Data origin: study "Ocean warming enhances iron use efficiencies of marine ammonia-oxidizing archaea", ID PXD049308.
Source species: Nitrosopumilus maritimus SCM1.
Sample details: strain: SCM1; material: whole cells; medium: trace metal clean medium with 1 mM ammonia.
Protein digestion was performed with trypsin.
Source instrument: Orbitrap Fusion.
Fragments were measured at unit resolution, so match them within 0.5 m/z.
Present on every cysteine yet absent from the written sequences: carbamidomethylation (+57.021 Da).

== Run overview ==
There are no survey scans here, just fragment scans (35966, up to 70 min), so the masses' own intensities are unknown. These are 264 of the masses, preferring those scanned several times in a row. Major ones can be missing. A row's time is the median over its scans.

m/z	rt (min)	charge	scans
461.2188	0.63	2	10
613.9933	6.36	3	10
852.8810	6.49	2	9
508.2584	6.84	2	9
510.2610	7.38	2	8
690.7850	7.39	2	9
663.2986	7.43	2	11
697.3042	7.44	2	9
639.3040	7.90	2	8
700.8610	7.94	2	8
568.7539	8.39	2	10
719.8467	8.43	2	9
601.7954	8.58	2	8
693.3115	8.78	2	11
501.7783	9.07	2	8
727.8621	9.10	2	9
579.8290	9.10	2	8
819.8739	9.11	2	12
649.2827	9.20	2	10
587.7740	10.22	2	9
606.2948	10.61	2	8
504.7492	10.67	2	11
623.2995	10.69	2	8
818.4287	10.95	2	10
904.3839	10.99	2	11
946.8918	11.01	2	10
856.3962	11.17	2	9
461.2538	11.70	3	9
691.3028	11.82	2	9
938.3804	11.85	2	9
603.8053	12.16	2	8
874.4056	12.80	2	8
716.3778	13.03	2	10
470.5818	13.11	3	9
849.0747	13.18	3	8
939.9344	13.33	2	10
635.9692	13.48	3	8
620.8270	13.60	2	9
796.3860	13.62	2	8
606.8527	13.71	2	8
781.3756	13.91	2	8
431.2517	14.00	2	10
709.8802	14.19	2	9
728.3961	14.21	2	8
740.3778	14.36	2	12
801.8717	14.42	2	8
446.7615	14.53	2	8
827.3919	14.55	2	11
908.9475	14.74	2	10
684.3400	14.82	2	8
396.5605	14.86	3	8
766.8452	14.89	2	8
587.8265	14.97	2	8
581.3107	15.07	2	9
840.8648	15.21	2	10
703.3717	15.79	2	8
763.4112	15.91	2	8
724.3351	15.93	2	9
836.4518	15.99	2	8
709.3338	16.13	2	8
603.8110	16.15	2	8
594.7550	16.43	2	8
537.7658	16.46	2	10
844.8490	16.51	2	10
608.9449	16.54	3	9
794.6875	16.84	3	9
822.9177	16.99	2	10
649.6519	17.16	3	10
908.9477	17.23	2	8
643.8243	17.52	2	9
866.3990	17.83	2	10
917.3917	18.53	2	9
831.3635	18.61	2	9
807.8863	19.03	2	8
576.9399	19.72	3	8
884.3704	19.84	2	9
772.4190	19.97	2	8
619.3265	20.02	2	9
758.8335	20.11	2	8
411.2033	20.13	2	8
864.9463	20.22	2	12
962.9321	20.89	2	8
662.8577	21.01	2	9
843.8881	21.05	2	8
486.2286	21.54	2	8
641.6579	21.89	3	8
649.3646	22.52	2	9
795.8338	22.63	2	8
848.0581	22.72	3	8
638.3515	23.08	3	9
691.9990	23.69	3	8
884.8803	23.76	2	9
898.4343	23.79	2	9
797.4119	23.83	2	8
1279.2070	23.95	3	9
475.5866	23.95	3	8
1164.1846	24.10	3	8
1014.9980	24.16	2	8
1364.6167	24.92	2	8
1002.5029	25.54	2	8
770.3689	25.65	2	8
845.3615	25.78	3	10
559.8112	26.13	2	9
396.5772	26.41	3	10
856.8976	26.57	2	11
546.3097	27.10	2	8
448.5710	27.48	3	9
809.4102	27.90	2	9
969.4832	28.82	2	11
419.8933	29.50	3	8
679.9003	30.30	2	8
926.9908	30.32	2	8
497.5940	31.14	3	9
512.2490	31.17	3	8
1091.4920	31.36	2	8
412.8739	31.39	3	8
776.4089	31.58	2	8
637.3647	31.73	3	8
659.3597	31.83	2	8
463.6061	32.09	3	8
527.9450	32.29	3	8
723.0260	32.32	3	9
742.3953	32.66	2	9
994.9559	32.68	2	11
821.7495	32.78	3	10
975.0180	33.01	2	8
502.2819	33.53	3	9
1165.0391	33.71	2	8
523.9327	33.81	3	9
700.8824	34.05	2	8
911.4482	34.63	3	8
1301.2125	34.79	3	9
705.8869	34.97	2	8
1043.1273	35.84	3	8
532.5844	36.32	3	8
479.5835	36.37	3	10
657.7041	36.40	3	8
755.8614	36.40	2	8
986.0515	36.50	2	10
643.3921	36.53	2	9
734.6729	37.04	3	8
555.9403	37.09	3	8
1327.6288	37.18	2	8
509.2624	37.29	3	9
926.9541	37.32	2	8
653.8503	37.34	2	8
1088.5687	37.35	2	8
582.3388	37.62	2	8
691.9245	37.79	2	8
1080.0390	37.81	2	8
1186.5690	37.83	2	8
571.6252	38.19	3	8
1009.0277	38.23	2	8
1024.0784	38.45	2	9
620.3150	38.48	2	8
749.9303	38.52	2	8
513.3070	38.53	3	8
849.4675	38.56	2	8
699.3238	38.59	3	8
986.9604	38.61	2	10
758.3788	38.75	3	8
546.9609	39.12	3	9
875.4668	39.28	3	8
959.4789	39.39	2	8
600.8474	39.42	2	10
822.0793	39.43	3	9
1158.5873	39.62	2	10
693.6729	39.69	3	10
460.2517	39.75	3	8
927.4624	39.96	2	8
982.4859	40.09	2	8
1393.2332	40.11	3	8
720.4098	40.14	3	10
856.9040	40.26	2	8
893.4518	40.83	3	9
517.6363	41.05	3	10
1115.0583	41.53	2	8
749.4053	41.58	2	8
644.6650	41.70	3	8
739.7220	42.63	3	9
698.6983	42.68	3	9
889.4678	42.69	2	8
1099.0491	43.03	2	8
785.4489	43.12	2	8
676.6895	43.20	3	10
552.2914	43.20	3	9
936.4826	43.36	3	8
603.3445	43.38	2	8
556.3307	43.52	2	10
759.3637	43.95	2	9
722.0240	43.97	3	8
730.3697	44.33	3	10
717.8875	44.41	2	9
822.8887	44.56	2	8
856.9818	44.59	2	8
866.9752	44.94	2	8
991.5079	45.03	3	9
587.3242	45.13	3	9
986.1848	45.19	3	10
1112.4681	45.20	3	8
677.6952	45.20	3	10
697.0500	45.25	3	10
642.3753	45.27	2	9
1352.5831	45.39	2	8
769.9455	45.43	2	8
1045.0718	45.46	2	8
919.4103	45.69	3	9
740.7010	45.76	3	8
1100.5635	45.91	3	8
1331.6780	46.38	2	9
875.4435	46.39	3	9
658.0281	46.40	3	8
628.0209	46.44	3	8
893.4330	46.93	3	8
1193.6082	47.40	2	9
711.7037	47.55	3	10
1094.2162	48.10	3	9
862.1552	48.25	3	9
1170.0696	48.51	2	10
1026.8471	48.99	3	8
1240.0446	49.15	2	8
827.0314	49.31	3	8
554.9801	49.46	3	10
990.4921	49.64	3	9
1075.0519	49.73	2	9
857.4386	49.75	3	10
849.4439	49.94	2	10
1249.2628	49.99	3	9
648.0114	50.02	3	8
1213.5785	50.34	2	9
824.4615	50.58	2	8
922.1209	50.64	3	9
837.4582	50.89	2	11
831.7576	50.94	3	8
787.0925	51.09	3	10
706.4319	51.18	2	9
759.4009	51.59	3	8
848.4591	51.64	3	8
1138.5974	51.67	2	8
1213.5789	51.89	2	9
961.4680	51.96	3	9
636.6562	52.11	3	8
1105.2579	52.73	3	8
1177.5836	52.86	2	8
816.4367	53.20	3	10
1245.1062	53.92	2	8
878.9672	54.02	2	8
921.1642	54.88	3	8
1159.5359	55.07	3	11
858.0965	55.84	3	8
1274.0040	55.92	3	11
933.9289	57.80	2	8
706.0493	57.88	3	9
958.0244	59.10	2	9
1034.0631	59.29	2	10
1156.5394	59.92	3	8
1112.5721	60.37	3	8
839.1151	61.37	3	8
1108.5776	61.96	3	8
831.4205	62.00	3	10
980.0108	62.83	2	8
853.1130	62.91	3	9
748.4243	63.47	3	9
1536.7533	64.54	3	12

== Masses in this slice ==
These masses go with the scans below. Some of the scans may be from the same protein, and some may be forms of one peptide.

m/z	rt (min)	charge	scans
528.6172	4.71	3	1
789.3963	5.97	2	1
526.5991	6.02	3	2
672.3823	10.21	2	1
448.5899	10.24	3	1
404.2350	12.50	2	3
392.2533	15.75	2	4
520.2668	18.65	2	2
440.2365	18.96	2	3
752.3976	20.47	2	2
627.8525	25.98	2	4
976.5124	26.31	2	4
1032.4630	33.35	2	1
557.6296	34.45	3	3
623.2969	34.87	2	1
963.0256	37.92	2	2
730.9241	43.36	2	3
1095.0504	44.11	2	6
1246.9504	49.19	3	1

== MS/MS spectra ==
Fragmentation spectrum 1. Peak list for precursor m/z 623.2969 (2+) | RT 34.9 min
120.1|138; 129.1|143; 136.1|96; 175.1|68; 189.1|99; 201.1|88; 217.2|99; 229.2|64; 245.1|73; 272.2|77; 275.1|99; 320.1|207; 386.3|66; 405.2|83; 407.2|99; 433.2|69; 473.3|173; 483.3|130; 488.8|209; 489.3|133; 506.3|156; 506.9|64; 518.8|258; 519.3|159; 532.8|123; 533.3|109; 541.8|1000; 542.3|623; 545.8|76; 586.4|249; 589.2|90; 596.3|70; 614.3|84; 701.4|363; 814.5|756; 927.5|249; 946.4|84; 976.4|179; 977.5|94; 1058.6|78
Peptide call: unidentified

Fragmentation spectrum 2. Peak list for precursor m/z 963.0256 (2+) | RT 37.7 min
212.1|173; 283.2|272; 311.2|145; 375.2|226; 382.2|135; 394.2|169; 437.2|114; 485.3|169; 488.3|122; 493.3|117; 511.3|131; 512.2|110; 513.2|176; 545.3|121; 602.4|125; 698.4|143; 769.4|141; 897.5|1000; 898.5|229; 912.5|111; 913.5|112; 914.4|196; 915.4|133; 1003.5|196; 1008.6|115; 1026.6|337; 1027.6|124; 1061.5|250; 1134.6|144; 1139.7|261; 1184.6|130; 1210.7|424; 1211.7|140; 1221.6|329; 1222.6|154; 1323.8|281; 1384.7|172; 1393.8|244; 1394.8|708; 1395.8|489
Peptide call: LNPNYIAIEPPELIGSGK - very likely
Labelled peaks:
ion	m/z
b5	602.4
b6-NH3	698.4
b7-NH3	769.4
y9	897.5
y9 iso1	898.5
y10-H2O	1008.6
y10	1026.6
y10 iso1	1027.6
y11	1139.7
y12	1210.7
y12 iso1	1211.7
y13	1323.8

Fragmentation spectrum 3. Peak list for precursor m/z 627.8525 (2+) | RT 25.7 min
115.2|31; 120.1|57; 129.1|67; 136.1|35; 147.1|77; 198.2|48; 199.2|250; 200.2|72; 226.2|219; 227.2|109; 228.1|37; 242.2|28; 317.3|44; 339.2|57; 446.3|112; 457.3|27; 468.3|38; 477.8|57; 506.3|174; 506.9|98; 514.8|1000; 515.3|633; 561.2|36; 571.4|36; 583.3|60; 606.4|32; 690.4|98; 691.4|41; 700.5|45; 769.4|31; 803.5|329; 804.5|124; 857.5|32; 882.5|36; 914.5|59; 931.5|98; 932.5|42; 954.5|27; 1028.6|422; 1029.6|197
Peptide call: LLPQLEDEGIK - near certain
Labelled peaks:
ion	m/z
y1-H2O	129.1
y1	147.1
a2	199.2
b2	227.2
y2-H2O	242.2
y3	317.3
y4	446.3
y8-H2O^2+	457.3
y9^2+	514.8
y5	561.2
y10^2+	571.4
y6	690.4
y6 iso1	691.4
y7	803.5
y7 iso1	804.5
y8-NH3	914.5
y8	931.5
y8 iso1	932.5
y9	1028.6
y9 iso1	1029.6

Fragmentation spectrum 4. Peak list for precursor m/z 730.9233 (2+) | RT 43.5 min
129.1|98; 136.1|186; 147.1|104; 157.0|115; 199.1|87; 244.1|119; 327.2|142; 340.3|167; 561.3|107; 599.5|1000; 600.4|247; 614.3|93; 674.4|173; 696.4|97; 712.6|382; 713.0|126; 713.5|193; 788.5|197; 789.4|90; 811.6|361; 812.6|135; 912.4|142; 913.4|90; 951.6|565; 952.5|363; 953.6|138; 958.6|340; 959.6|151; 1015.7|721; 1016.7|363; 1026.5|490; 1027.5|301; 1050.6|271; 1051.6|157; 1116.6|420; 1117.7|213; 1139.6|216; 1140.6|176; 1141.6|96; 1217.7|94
Peptide call: VGSTTGFVIPELLK - near certain
Labelled peaks:
ion	m/z
a2 or y1-H2O	129.1
y1	147.1
b2	157.0
b3	244.1
b4-H2O	327.2
y5	599.5
y5 iso1	600.4
y6	712.6
y7	811.6
y7 iso1	812.6
y8	958.6
b10	959.6
y9	1015.7
y9 iso1	1016.7
y10	1116.6
y10 iso1	1117.7
y11	1217.7

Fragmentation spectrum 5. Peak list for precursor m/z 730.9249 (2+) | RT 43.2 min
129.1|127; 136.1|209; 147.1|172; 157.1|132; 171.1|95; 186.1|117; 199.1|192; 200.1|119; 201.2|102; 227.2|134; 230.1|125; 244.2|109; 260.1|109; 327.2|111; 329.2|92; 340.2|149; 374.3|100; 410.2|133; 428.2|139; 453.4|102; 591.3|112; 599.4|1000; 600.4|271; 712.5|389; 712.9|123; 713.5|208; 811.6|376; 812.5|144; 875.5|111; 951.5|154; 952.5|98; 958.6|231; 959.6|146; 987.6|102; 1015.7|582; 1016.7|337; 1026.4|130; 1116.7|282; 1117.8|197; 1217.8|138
Same precursor as scan 4 and at about the same time. Shared peaks include that scan's y1, y5, y6, y7, y8, y9, y10 and y11.
Peptide call: VGSTTGFVIPELLK - near certain
Labelled peaks:
ion	m/z
a2 or y1-H2O	129.1
y1	147.1
b2	157.1
b3-NH3	227.2
b3	244.2
y2	260.1
b4-H2O	327.2
b5-H2O	428.2
y5	599.4
y5 iso1	600.4
y6	712.5
y7	811.6
y7 iso1	812.5
y8	958.6
b10	959.6
y9	1015.7
y9 iso1	1016.7
y10	1116.7
y10 iso1	1117.8
y11	1217.8

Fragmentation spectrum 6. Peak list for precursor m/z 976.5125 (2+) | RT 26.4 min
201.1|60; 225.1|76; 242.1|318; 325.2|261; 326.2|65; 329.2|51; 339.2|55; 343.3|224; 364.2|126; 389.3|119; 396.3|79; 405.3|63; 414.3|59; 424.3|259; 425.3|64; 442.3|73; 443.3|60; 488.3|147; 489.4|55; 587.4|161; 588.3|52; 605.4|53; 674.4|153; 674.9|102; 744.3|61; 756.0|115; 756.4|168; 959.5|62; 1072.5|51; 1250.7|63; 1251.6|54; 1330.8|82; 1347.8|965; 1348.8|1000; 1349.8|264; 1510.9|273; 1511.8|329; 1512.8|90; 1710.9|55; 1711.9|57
Peptide call: LQTVYPSNNANYVVLEK - near certain
Labelled peaks:
ion	m/z
b2-NH3	225.1
b2	242.1
b3-H2O	325.2
b3	343.3
y3	389.3
a4	414.3
b4-H2O	424.3
b4	442.3
y4	488.3
y4 iso1	489.4
y5 or b5-H2O	587.4
b5	605.4
a6 or y12^2+	674.4
y13^2+	756.0
y11	1250.7
y11 iso1	1251.6
y12-NH3	1330.8
y12	1347.8
y13	1510.9
y15	1710.9
y15 iso1	1711.9

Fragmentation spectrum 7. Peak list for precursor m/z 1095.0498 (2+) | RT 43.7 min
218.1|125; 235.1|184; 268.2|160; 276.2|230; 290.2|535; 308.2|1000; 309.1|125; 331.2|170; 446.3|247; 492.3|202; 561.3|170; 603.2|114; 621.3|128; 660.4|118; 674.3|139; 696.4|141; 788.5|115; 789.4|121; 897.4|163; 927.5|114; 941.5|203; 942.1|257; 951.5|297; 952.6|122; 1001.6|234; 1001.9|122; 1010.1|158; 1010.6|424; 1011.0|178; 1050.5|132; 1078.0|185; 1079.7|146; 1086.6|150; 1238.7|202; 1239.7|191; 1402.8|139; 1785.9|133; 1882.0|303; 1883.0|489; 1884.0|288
Peptide call: GLHPSGFTDNLVYNLDDLAK - near certain
Labelled peaks:
ion	m/z
y2	218.1
b3-H2O	290.2
b3	308.2
y3	331.2
y4	446.3
b5	492.3
y5	561.3
y6	674.3
b7	696.4
y7	788.5
y17^2+	941.5
y8	951.5
y8 iso1	952.6
y18^2+	1010.1
y9	1050.5
b12	1238.7
b12 iso1	1239.7
y17	1882.0

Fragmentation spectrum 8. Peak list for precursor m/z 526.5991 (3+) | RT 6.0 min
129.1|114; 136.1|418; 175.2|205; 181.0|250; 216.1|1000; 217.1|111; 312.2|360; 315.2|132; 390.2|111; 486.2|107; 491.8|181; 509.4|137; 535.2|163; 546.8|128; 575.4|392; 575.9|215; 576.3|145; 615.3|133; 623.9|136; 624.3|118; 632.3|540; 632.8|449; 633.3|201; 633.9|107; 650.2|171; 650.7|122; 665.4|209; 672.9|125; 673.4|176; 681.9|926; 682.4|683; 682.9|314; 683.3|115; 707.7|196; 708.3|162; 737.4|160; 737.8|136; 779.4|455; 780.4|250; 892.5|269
Peptide call: SQVNGSLINHSEHR - near certain
Labelled peaks:
ion	m/z
y1	175.2
b2	216.1
y2	312.2
b3	315.2
y6^2+	390.2
b5	486.2
y9^2+	546.8
y10^2+	575.4
y11^2+	632.3
y5	665.4
y12-H2O^2+	672.9
y12^2+	681.9
y6	779.4
y6 iso1	780.4
y7	892.5

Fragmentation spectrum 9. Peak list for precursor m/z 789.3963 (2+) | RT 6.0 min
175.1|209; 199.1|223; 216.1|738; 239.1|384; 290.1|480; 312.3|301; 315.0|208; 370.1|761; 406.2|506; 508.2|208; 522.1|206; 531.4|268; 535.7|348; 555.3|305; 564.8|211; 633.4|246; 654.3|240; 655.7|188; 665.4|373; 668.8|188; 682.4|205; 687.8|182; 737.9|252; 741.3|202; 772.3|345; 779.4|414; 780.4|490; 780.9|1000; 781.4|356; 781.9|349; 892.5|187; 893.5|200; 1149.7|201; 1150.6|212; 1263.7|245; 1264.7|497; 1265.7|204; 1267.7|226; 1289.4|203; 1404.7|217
The same neutral mass as scan 8, in a different charge state and at about the same time. The peaks in common include scan 8's b2, y1, y2, y5, y6 and y7.
Peptide call: SQVNGSLINHSEHR - near certain
Labelled peaks:
ion	m/z
y1	175.1
b2-NH3	199.1
b2	216.1
y2	312.3
b6-H2O	555.3
y5	665.4
y6	779.4
precursor-H2O^2+	780.9
y7	892.5
y10	1149.7
y11	1263.7

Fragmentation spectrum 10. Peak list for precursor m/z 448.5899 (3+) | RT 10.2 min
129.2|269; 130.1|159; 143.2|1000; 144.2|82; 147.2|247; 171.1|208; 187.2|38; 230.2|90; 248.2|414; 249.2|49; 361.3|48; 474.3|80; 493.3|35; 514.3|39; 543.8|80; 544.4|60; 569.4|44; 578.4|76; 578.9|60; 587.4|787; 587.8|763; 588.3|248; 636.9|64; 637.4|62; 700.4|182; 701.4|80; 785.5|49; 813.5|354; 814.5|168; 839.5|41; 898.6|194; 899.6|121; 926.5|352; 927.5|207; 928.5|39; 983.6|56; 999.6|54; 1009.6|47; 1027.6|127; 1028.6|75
Peptide call: AVSTERPELITK - near certain
Labelled peaks:
ion	m/z
y1-H2O	129.2
a2	143.2
y1	147.2
b2	171.1
a3 or y2-H2O	230.2
y2	248.2
y3	361.3
y4	474.3
y8^2+	493.3
y9^2+	543.8
y10-H2O^2+	578.4
y10^2+	587.4
y11^2+	636.9
y6	700.4
y6 iso1	701.4
y7-NH3	839.5
b9	983.6

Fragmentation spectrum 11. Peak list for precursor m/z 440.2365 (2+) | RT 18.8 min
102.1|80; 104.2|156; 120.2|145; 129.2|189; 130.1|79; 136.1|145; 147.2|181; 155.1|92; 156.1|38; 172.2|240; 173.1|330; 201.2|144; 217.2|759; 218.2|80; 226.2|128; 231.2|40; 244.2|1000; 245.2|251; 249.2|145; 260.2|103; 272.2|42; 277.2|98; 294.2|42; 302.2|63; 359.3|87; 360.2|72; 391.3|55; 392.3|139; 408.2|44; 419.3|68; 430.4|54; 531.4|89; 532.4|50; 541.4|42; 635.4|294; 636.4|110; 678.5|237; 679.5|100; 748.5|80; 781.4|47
Peptide call: MIYLDPK - near certain
Labelled peaks:
ion	m/z
y1-H2O	129.2
immonium Y	136.1
y1	147.2
a2	217.2
y2-H2O	226.2
y2	244.2
b2	245.2
y3	359.3
b3	408.2
y5	635.4
b5	636.4
y6	748.5

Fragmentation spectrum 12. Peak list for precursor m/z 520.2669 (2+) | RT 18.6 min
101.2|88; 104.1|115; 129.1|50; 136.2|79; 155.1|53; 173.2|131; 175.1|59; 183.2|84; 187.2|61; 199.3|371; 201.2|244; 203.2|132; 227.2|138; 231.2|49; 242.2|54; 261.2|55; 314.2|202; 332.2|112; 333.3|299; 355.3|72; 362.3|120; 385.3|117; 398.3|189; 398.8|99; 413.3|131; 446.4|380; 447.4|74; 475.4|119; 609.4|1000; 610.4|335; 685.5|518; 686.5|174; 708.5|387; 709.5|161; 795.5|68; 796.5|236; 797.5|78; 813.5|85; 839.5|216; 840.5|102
Peptide call: EAMVYLGTR - near certain
Labelled peaks:
ion	m/z
immonium M	104.1
immonium Y	136.2
a2	173.2
y1	175.1
b2-H2O	183.2
b2	201.2
b3-H2O	314.2
b3	332.2
y3	333.3
b4-H2O	413.3
y4	446.4
y4 iso1	447.4
y5	609.4
y5 iso1	610.4
y6	708.5
y6 iso1	709.5
y7	839.5
y7 iso1	840.5

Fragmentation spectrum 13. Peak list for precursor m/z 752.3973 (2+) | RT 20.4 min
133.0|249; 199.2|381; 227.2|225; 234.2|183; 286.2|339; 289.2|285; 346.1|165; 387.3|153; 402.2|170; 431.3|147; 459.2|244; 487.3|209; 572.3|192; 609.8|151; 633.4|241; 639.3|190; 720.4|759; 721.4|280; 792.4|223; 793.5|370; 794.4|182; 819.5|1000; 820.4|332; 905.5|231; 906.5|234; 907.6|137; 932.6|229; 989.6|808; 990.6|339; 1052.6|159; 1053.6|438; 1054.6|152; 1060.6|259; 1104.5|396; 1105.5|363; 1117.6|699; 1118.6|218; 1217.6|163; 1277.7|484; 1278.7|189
Peptide call: LLCGAGIVSGQDVSK - near certain
Labelled peaks:
ion	m/z
a2	199.2
b2	227.2
y2	234.2
b3	387.3
y4-NH3	431.3
a5	487.3
b6	572.3
y6	633.4
y13^2+	639.3
y7	720.4
y7 iso1	721.4
y8	819.5
y8 iso1	820.4
y9	932.6
y10	989.6
y10 iso1	990.6
y11	1060.6
y12	1117.6
y12 iso1	1118.6
y13	1277.7
y13 iso1	1278.7

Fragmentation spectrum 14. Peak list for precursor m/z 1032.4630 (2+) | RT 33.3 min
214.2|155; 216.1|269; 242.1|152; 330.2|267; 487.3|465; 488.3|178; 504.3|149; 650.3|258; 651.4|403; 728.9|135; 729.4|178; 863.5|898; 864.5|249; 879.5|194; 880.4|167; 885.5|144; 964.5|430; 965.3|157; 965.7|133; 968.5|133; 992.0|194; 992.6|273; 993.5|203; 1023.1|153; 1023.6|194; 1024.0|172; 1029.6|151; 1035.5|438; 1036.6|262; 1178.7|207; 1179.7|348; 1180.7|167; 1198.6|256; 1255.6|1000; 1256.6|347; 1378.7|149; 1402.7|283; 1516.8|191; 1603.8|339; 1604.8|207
Peptide call: SQNMSNFGYATPDFEISR - near certain
Labelled peaks:
ion	m/z
b2	216.1
b3	330.2
y4-NH3	487.3
y4-NH3 iso1	488.3
y4	504.3
y5	651.4
y7	863.5
y7 iso1	864.5
y8	964.5
y8 iso1	965.3
precursor-H2O^2+	1023.6
b9	1029.6
y9	1035.5
y9 iso1	1036.6
y10	1198.6
y11	1255.6
y11 iso1	1256.6
y12	1402.7
y13	1516.8
y14	1603.8
y14 iso1	1604.8

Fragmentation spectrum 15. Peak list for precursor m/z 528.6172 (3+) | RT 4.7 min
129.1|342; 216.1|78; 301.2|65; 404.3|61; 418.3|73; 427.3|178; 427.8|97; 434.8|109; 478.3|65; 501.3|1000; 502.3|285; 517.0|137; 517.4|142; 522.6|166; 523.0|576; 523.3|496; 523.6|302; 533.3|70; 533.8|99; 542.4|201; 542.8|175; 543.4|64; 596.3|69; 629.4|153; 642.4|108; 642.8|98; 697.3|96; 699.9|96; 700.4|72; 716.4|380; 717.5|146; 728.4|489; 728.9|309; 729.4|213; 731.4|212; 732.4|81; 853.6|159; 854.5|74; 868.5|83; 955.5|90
Peptide call: KGDTVMVHSKPATGR - near certain
Labelled peaks:
ion	m/z
b3	301.2
y4	404.3
y8^2+	427.3
b8^2+	434.8
b9^2+	478.3
y5 or b5	501.3
precursor-H2O^3+	523.0
y10^2+ or b10^2+	542.4
y6	629.4
y12^2+	642.4
y13^2+	699.9
y7	716.4
y7 iso1	717.5
y14^2+	728.4
b7	731.4
b7 iso1	732.4
y8	853.6
y8 iso1	854.5
b8	868.5
b9	955.5

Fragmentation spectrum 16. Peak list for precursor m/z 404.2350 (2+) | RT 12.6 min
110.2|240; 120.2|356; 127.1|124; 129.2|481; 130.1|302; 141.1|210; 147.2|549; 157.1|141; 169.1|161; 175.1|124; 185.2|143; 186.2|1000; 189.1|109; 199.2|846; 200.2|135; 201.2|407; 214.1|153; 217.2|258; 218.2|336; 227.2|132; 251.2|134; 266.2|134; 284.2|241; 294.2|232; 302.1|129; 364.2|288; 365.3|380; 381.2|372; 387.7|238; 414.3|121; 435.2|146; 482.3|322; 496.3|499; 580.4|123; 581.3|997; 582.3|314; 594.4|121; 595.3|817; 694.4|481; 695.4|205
Peptide call: IISEFAK - very likely
Labelled peaks:
ion	m/z
immonium F	120.2
y1-H2O	129.2
y1	147.2
a2	199.2
y2	218.2
b2	227.2
y3	365.3
y5	581.3
y5 iso1	582.3
y6	694.4
y6 iso1	695.4

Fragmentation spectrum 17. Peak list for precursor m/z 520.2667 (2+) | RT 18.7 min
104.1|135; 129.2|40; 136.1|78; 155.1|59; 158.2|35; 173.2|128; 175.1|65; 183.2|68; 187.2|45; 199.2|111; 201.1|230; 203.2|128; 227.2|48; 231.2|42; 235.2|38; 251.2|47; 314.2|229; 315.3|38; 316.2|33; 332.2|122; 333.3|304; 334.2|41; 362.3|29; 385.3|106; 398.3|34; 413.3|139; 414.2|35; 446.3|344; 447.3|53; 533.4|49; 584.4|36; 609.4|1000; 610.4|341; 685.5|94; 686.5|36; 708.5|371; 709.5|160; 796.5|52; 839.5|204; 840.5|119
Same precursor as scan 12 and at about the same time. Shared peaks include that scan's b2, b3, y1, y3, y4, y5, y6 and y7.
Peptide call: EAMVYLGTR - near certain
Labelled peaks:
ion	m/z
immonium M	104.1
immonium Y	136.1
y1-NH3	158.2
a2	173.2
y1	175.1
b2-H2O	183.2
b2	201.1
b3-H2O	314.2
b3	332.2
y3	333.3
b4-H2O	413.3
y4	446.3
y4 iso1	447.3
y5	609.4
y5 iso1	610.4
y6	708.5
y6 iso1	709.5
y7	839.5
y7 iso1	840.5

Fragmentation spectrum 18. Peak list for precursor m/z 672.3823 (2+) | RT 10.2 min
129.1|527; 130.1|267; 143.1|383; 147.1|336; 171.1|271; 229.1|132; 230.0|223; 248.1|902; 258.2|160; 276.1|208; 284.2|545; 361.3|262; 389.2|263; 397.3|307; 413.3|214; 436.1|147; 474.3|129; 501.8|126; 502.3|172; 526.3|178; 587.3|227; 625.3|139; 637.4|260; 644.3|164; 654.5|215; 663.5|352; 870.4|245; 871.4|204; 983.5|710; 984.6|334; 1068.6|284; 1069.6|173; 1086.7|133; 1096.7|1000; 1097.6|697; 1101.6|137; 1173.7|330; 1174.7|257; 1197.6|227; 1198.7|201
Same neutral mass as scan 10, at another charge and at about the same time. Recurring here: scan 10's b2, b9, y1, y2, y3, y4 and y10^2+.
Peptide call: AVSTERPELITK - near certain
Labelled peaks:
ion	m/z
y1-H2O	129.1
a2	143.1
y1	147.1
b2	171.1
a3 or y2-H2O	230.0
y2	248.1
b3	258.2
y3	361.3
y4	474.3
y10^2+	587.3
b6	644.3
precursor-H2O^2+	663.5
b8	870.4
b9	983.5
b9 iso1	984.6
y9-H2O or a10	1068.6
y9	1086.7
b10	1096.7
b10 iso1	1097.6
y10	1173.7
y10 iso1	1174.7
b11	1197.6
b11 iso1	1198.7

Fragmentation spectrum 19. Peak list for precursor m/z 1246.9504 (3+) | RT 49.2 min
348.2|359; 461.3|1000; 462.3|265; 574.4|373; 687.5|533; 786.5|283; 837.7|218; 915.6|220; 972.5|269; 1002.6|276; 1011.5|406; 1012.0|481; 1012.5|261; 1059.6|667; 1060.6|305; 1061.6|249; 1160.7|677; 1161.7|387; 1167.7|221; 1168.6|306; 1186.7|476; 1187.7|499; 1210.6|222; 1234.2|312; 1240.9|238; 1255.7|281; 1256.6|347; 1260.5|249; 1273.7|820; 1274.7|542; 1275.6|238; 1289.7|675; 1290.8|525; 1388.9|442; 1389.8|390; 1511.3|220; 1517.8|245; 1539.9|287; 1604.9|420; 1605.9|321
Peptide call: VNAGAVHCYTLSPDGTTNYLSEVETGSEVLILNSK - near certain
Labelled peaks:
ion	m/z
y3	348.2
y4	461.3
y4 iso1	462.3
y5	574.4
y6	687.5
y7	786.5
y8	915.6
b9	972.5
y9	1002.6
b19^2+	1011.5
y10	1059.6
y10 iso1	1060.6
y11	1160.7
y11 iso1	1161.7
b11-H2O	1168.6
b11	1186.7
b12-H2O	1255.7
b12	1273.7
b12 iso1	1274.7
y12	1289.7
y12 iso1	1290.8
y13	1388.9
y13 iso1	1389.8
y14	1517.8
y15	1604.9
y15 iso1	1605.9

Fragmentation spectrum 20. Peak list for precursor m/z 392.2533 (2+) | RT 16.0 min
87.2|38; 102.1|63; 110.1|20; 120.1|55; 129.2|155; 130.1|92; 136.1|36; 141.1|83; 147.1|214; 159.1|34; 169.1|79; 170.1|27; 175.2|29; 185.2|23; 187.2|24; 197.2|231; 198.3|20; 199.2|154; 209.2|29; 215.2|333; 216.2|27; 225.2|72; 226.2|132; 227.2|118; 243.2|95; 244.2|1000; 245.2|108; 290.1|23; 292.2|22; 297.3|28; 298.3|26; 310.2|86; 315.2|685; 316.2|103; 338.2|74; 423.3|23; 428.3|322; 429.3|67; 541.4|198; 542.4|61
Peptide call: ELIIAPK - near certain
Labelled peaks:
ion	m/z
a1	102.1
y1-H2O	129.2
y1	147.1
a2	215.2
b2-H2O	225.2
y2-H2O	226.2
b2	243.2
y2	244.2
y3-H2O	297.3
y3	315.2
b3-H2O	338.2
y4	428.3
y4 iso1	429.3
y5	541.4
y5 iso1	542.4

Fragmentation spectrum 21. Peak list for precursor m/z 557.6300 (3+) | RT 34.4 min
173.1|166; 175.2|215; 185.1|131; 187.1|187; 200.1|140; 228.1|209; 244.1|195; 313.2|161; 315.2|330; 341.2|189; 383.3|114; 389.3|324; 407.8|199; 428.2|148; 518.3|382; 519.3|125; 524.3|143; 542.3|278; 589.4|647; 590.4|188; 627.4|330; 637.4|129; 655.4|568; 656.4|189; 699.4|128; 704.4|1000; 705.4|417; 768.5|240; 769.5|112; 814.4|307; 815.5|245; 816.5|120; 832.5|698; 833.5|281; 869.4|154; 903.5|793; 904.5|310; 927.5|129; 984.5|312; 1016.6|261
Peptide call: AGGEIGGIIAQDAETIR - near certain
Labelled peaks:
ion	m/z
y1	175.2
b4	315.2
y3	389.3
b5	428.2
y4	518.3
y4 iso1	519.3
b7-H2O	524.3
b7	542.3
y5	589.4
y5 iso1	590.4
b8-H2O	637.4
b8	655.4
b8 iso1	656.4
y6	704.4
y6 iso1	705.4
b9	768.5
b9 iso1	769.5
y7-H2O	814.4
y7	832.5
y7 iso1	833.5
y8	903.5
y8 iso1	904.5
y9	1016.6

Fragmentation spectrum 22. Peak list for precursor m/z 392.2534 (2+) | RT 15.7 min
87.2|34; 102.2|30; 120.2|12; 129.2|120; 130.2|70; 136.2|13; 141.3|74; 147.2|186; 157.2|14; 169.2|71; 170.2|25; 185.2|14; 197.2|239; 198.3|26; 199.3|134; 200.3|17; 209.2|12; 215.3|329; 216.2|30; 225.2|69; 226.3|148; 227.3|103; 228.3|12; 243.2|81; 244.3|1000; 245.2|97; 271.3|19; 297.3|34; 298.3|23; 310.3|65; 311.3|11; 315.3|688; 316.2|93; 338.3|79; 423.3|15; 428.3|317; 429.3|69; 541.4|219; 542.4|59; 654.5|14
The same precursor as scan 20 and at about the same time. Recurring here: that scan's b2, y1, y2, y3, y4 and y5.
Peptide call: ELIIAPK - near certain
Labelled peaks:
ion	m/z
a1	102.2
y1-H2O	129.2
y1	147.2
a2	215.3
b2-H2O	225.2
y2-H2O	226.3
b2	243.2
y2	244.3
y3-H2O	297.3
y3	315.3
b3-H2O	338.3
y4	428.3
y4 iso1	429.3
y5	541.4
y5 iso1	542.4

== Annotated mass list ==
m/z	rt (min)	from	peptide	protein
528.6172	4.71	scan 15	KGDTVMVHSKPATGR	aroB'
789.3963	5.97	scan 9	SQVNGSLINHSEHR	tpiA
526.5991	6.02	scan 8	SQVNGSLINHSEHR	tpiA
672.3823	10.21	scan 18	AVSTERPELITK	tpiA
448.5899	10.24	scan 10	AVSTERPELITK	tpiA
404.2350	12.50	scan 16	IISEFAK	tpiA
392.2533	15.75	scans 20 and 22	ELIIAPK	aroB'
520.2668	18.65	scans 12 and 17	EAMVYLGTR	aroB'
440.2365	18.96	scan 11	MIYLDPK	aroB'
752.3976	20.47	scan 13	LLCGAGIVSGQDVSK	tpiA
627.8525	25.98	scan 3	LLPQLEDEGIK	aroB'
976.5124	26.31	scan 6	LQTVYPSNNANYVVLEK	aroB'
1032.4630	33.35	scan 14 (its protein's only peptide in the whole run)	SQNMSNFGYATPDFEISR	cobQ (rests on one peptide)
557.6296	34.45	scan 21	AGGEIGGIIAQDAETIR	aroB'
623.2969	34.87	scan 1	unlabelled	-
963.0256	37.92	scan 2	LNPNYIAIEPPELIGSGK	tpiA
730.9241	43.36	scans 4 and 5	VGSTTGFVIPELLK	tpiA
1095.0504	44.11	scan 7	GLHPSGFTDNLVYNLDDLAK	Large ribosomal subunit protein eL32 (A9A588)
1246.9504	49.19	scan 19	VNAGAVHCYTLSPDGTTNYLSEVETGSEVLILNSK	aroB'

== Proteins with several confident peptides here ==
- Scans 2, 4, 5, 8, 9, 10, 13, 16 and 18: 6 peptides of Triosephosphate isomerase (tpiA, A9A2D5). These scans cover residues 64-77, 79-92, 128-157, 171-185 and 209-215 of its 218 residues.
- Scans 3, 6, 11, 12, 15, 17, 19, 20, 21 and 22: 8 peptides of 3-dehydroquinate synthase (aroB', A9A235). These scans cover residues 6-12, 21-38, 47-63, 162-170, 234-268, 293-309 and 325-339 of its 353 residues.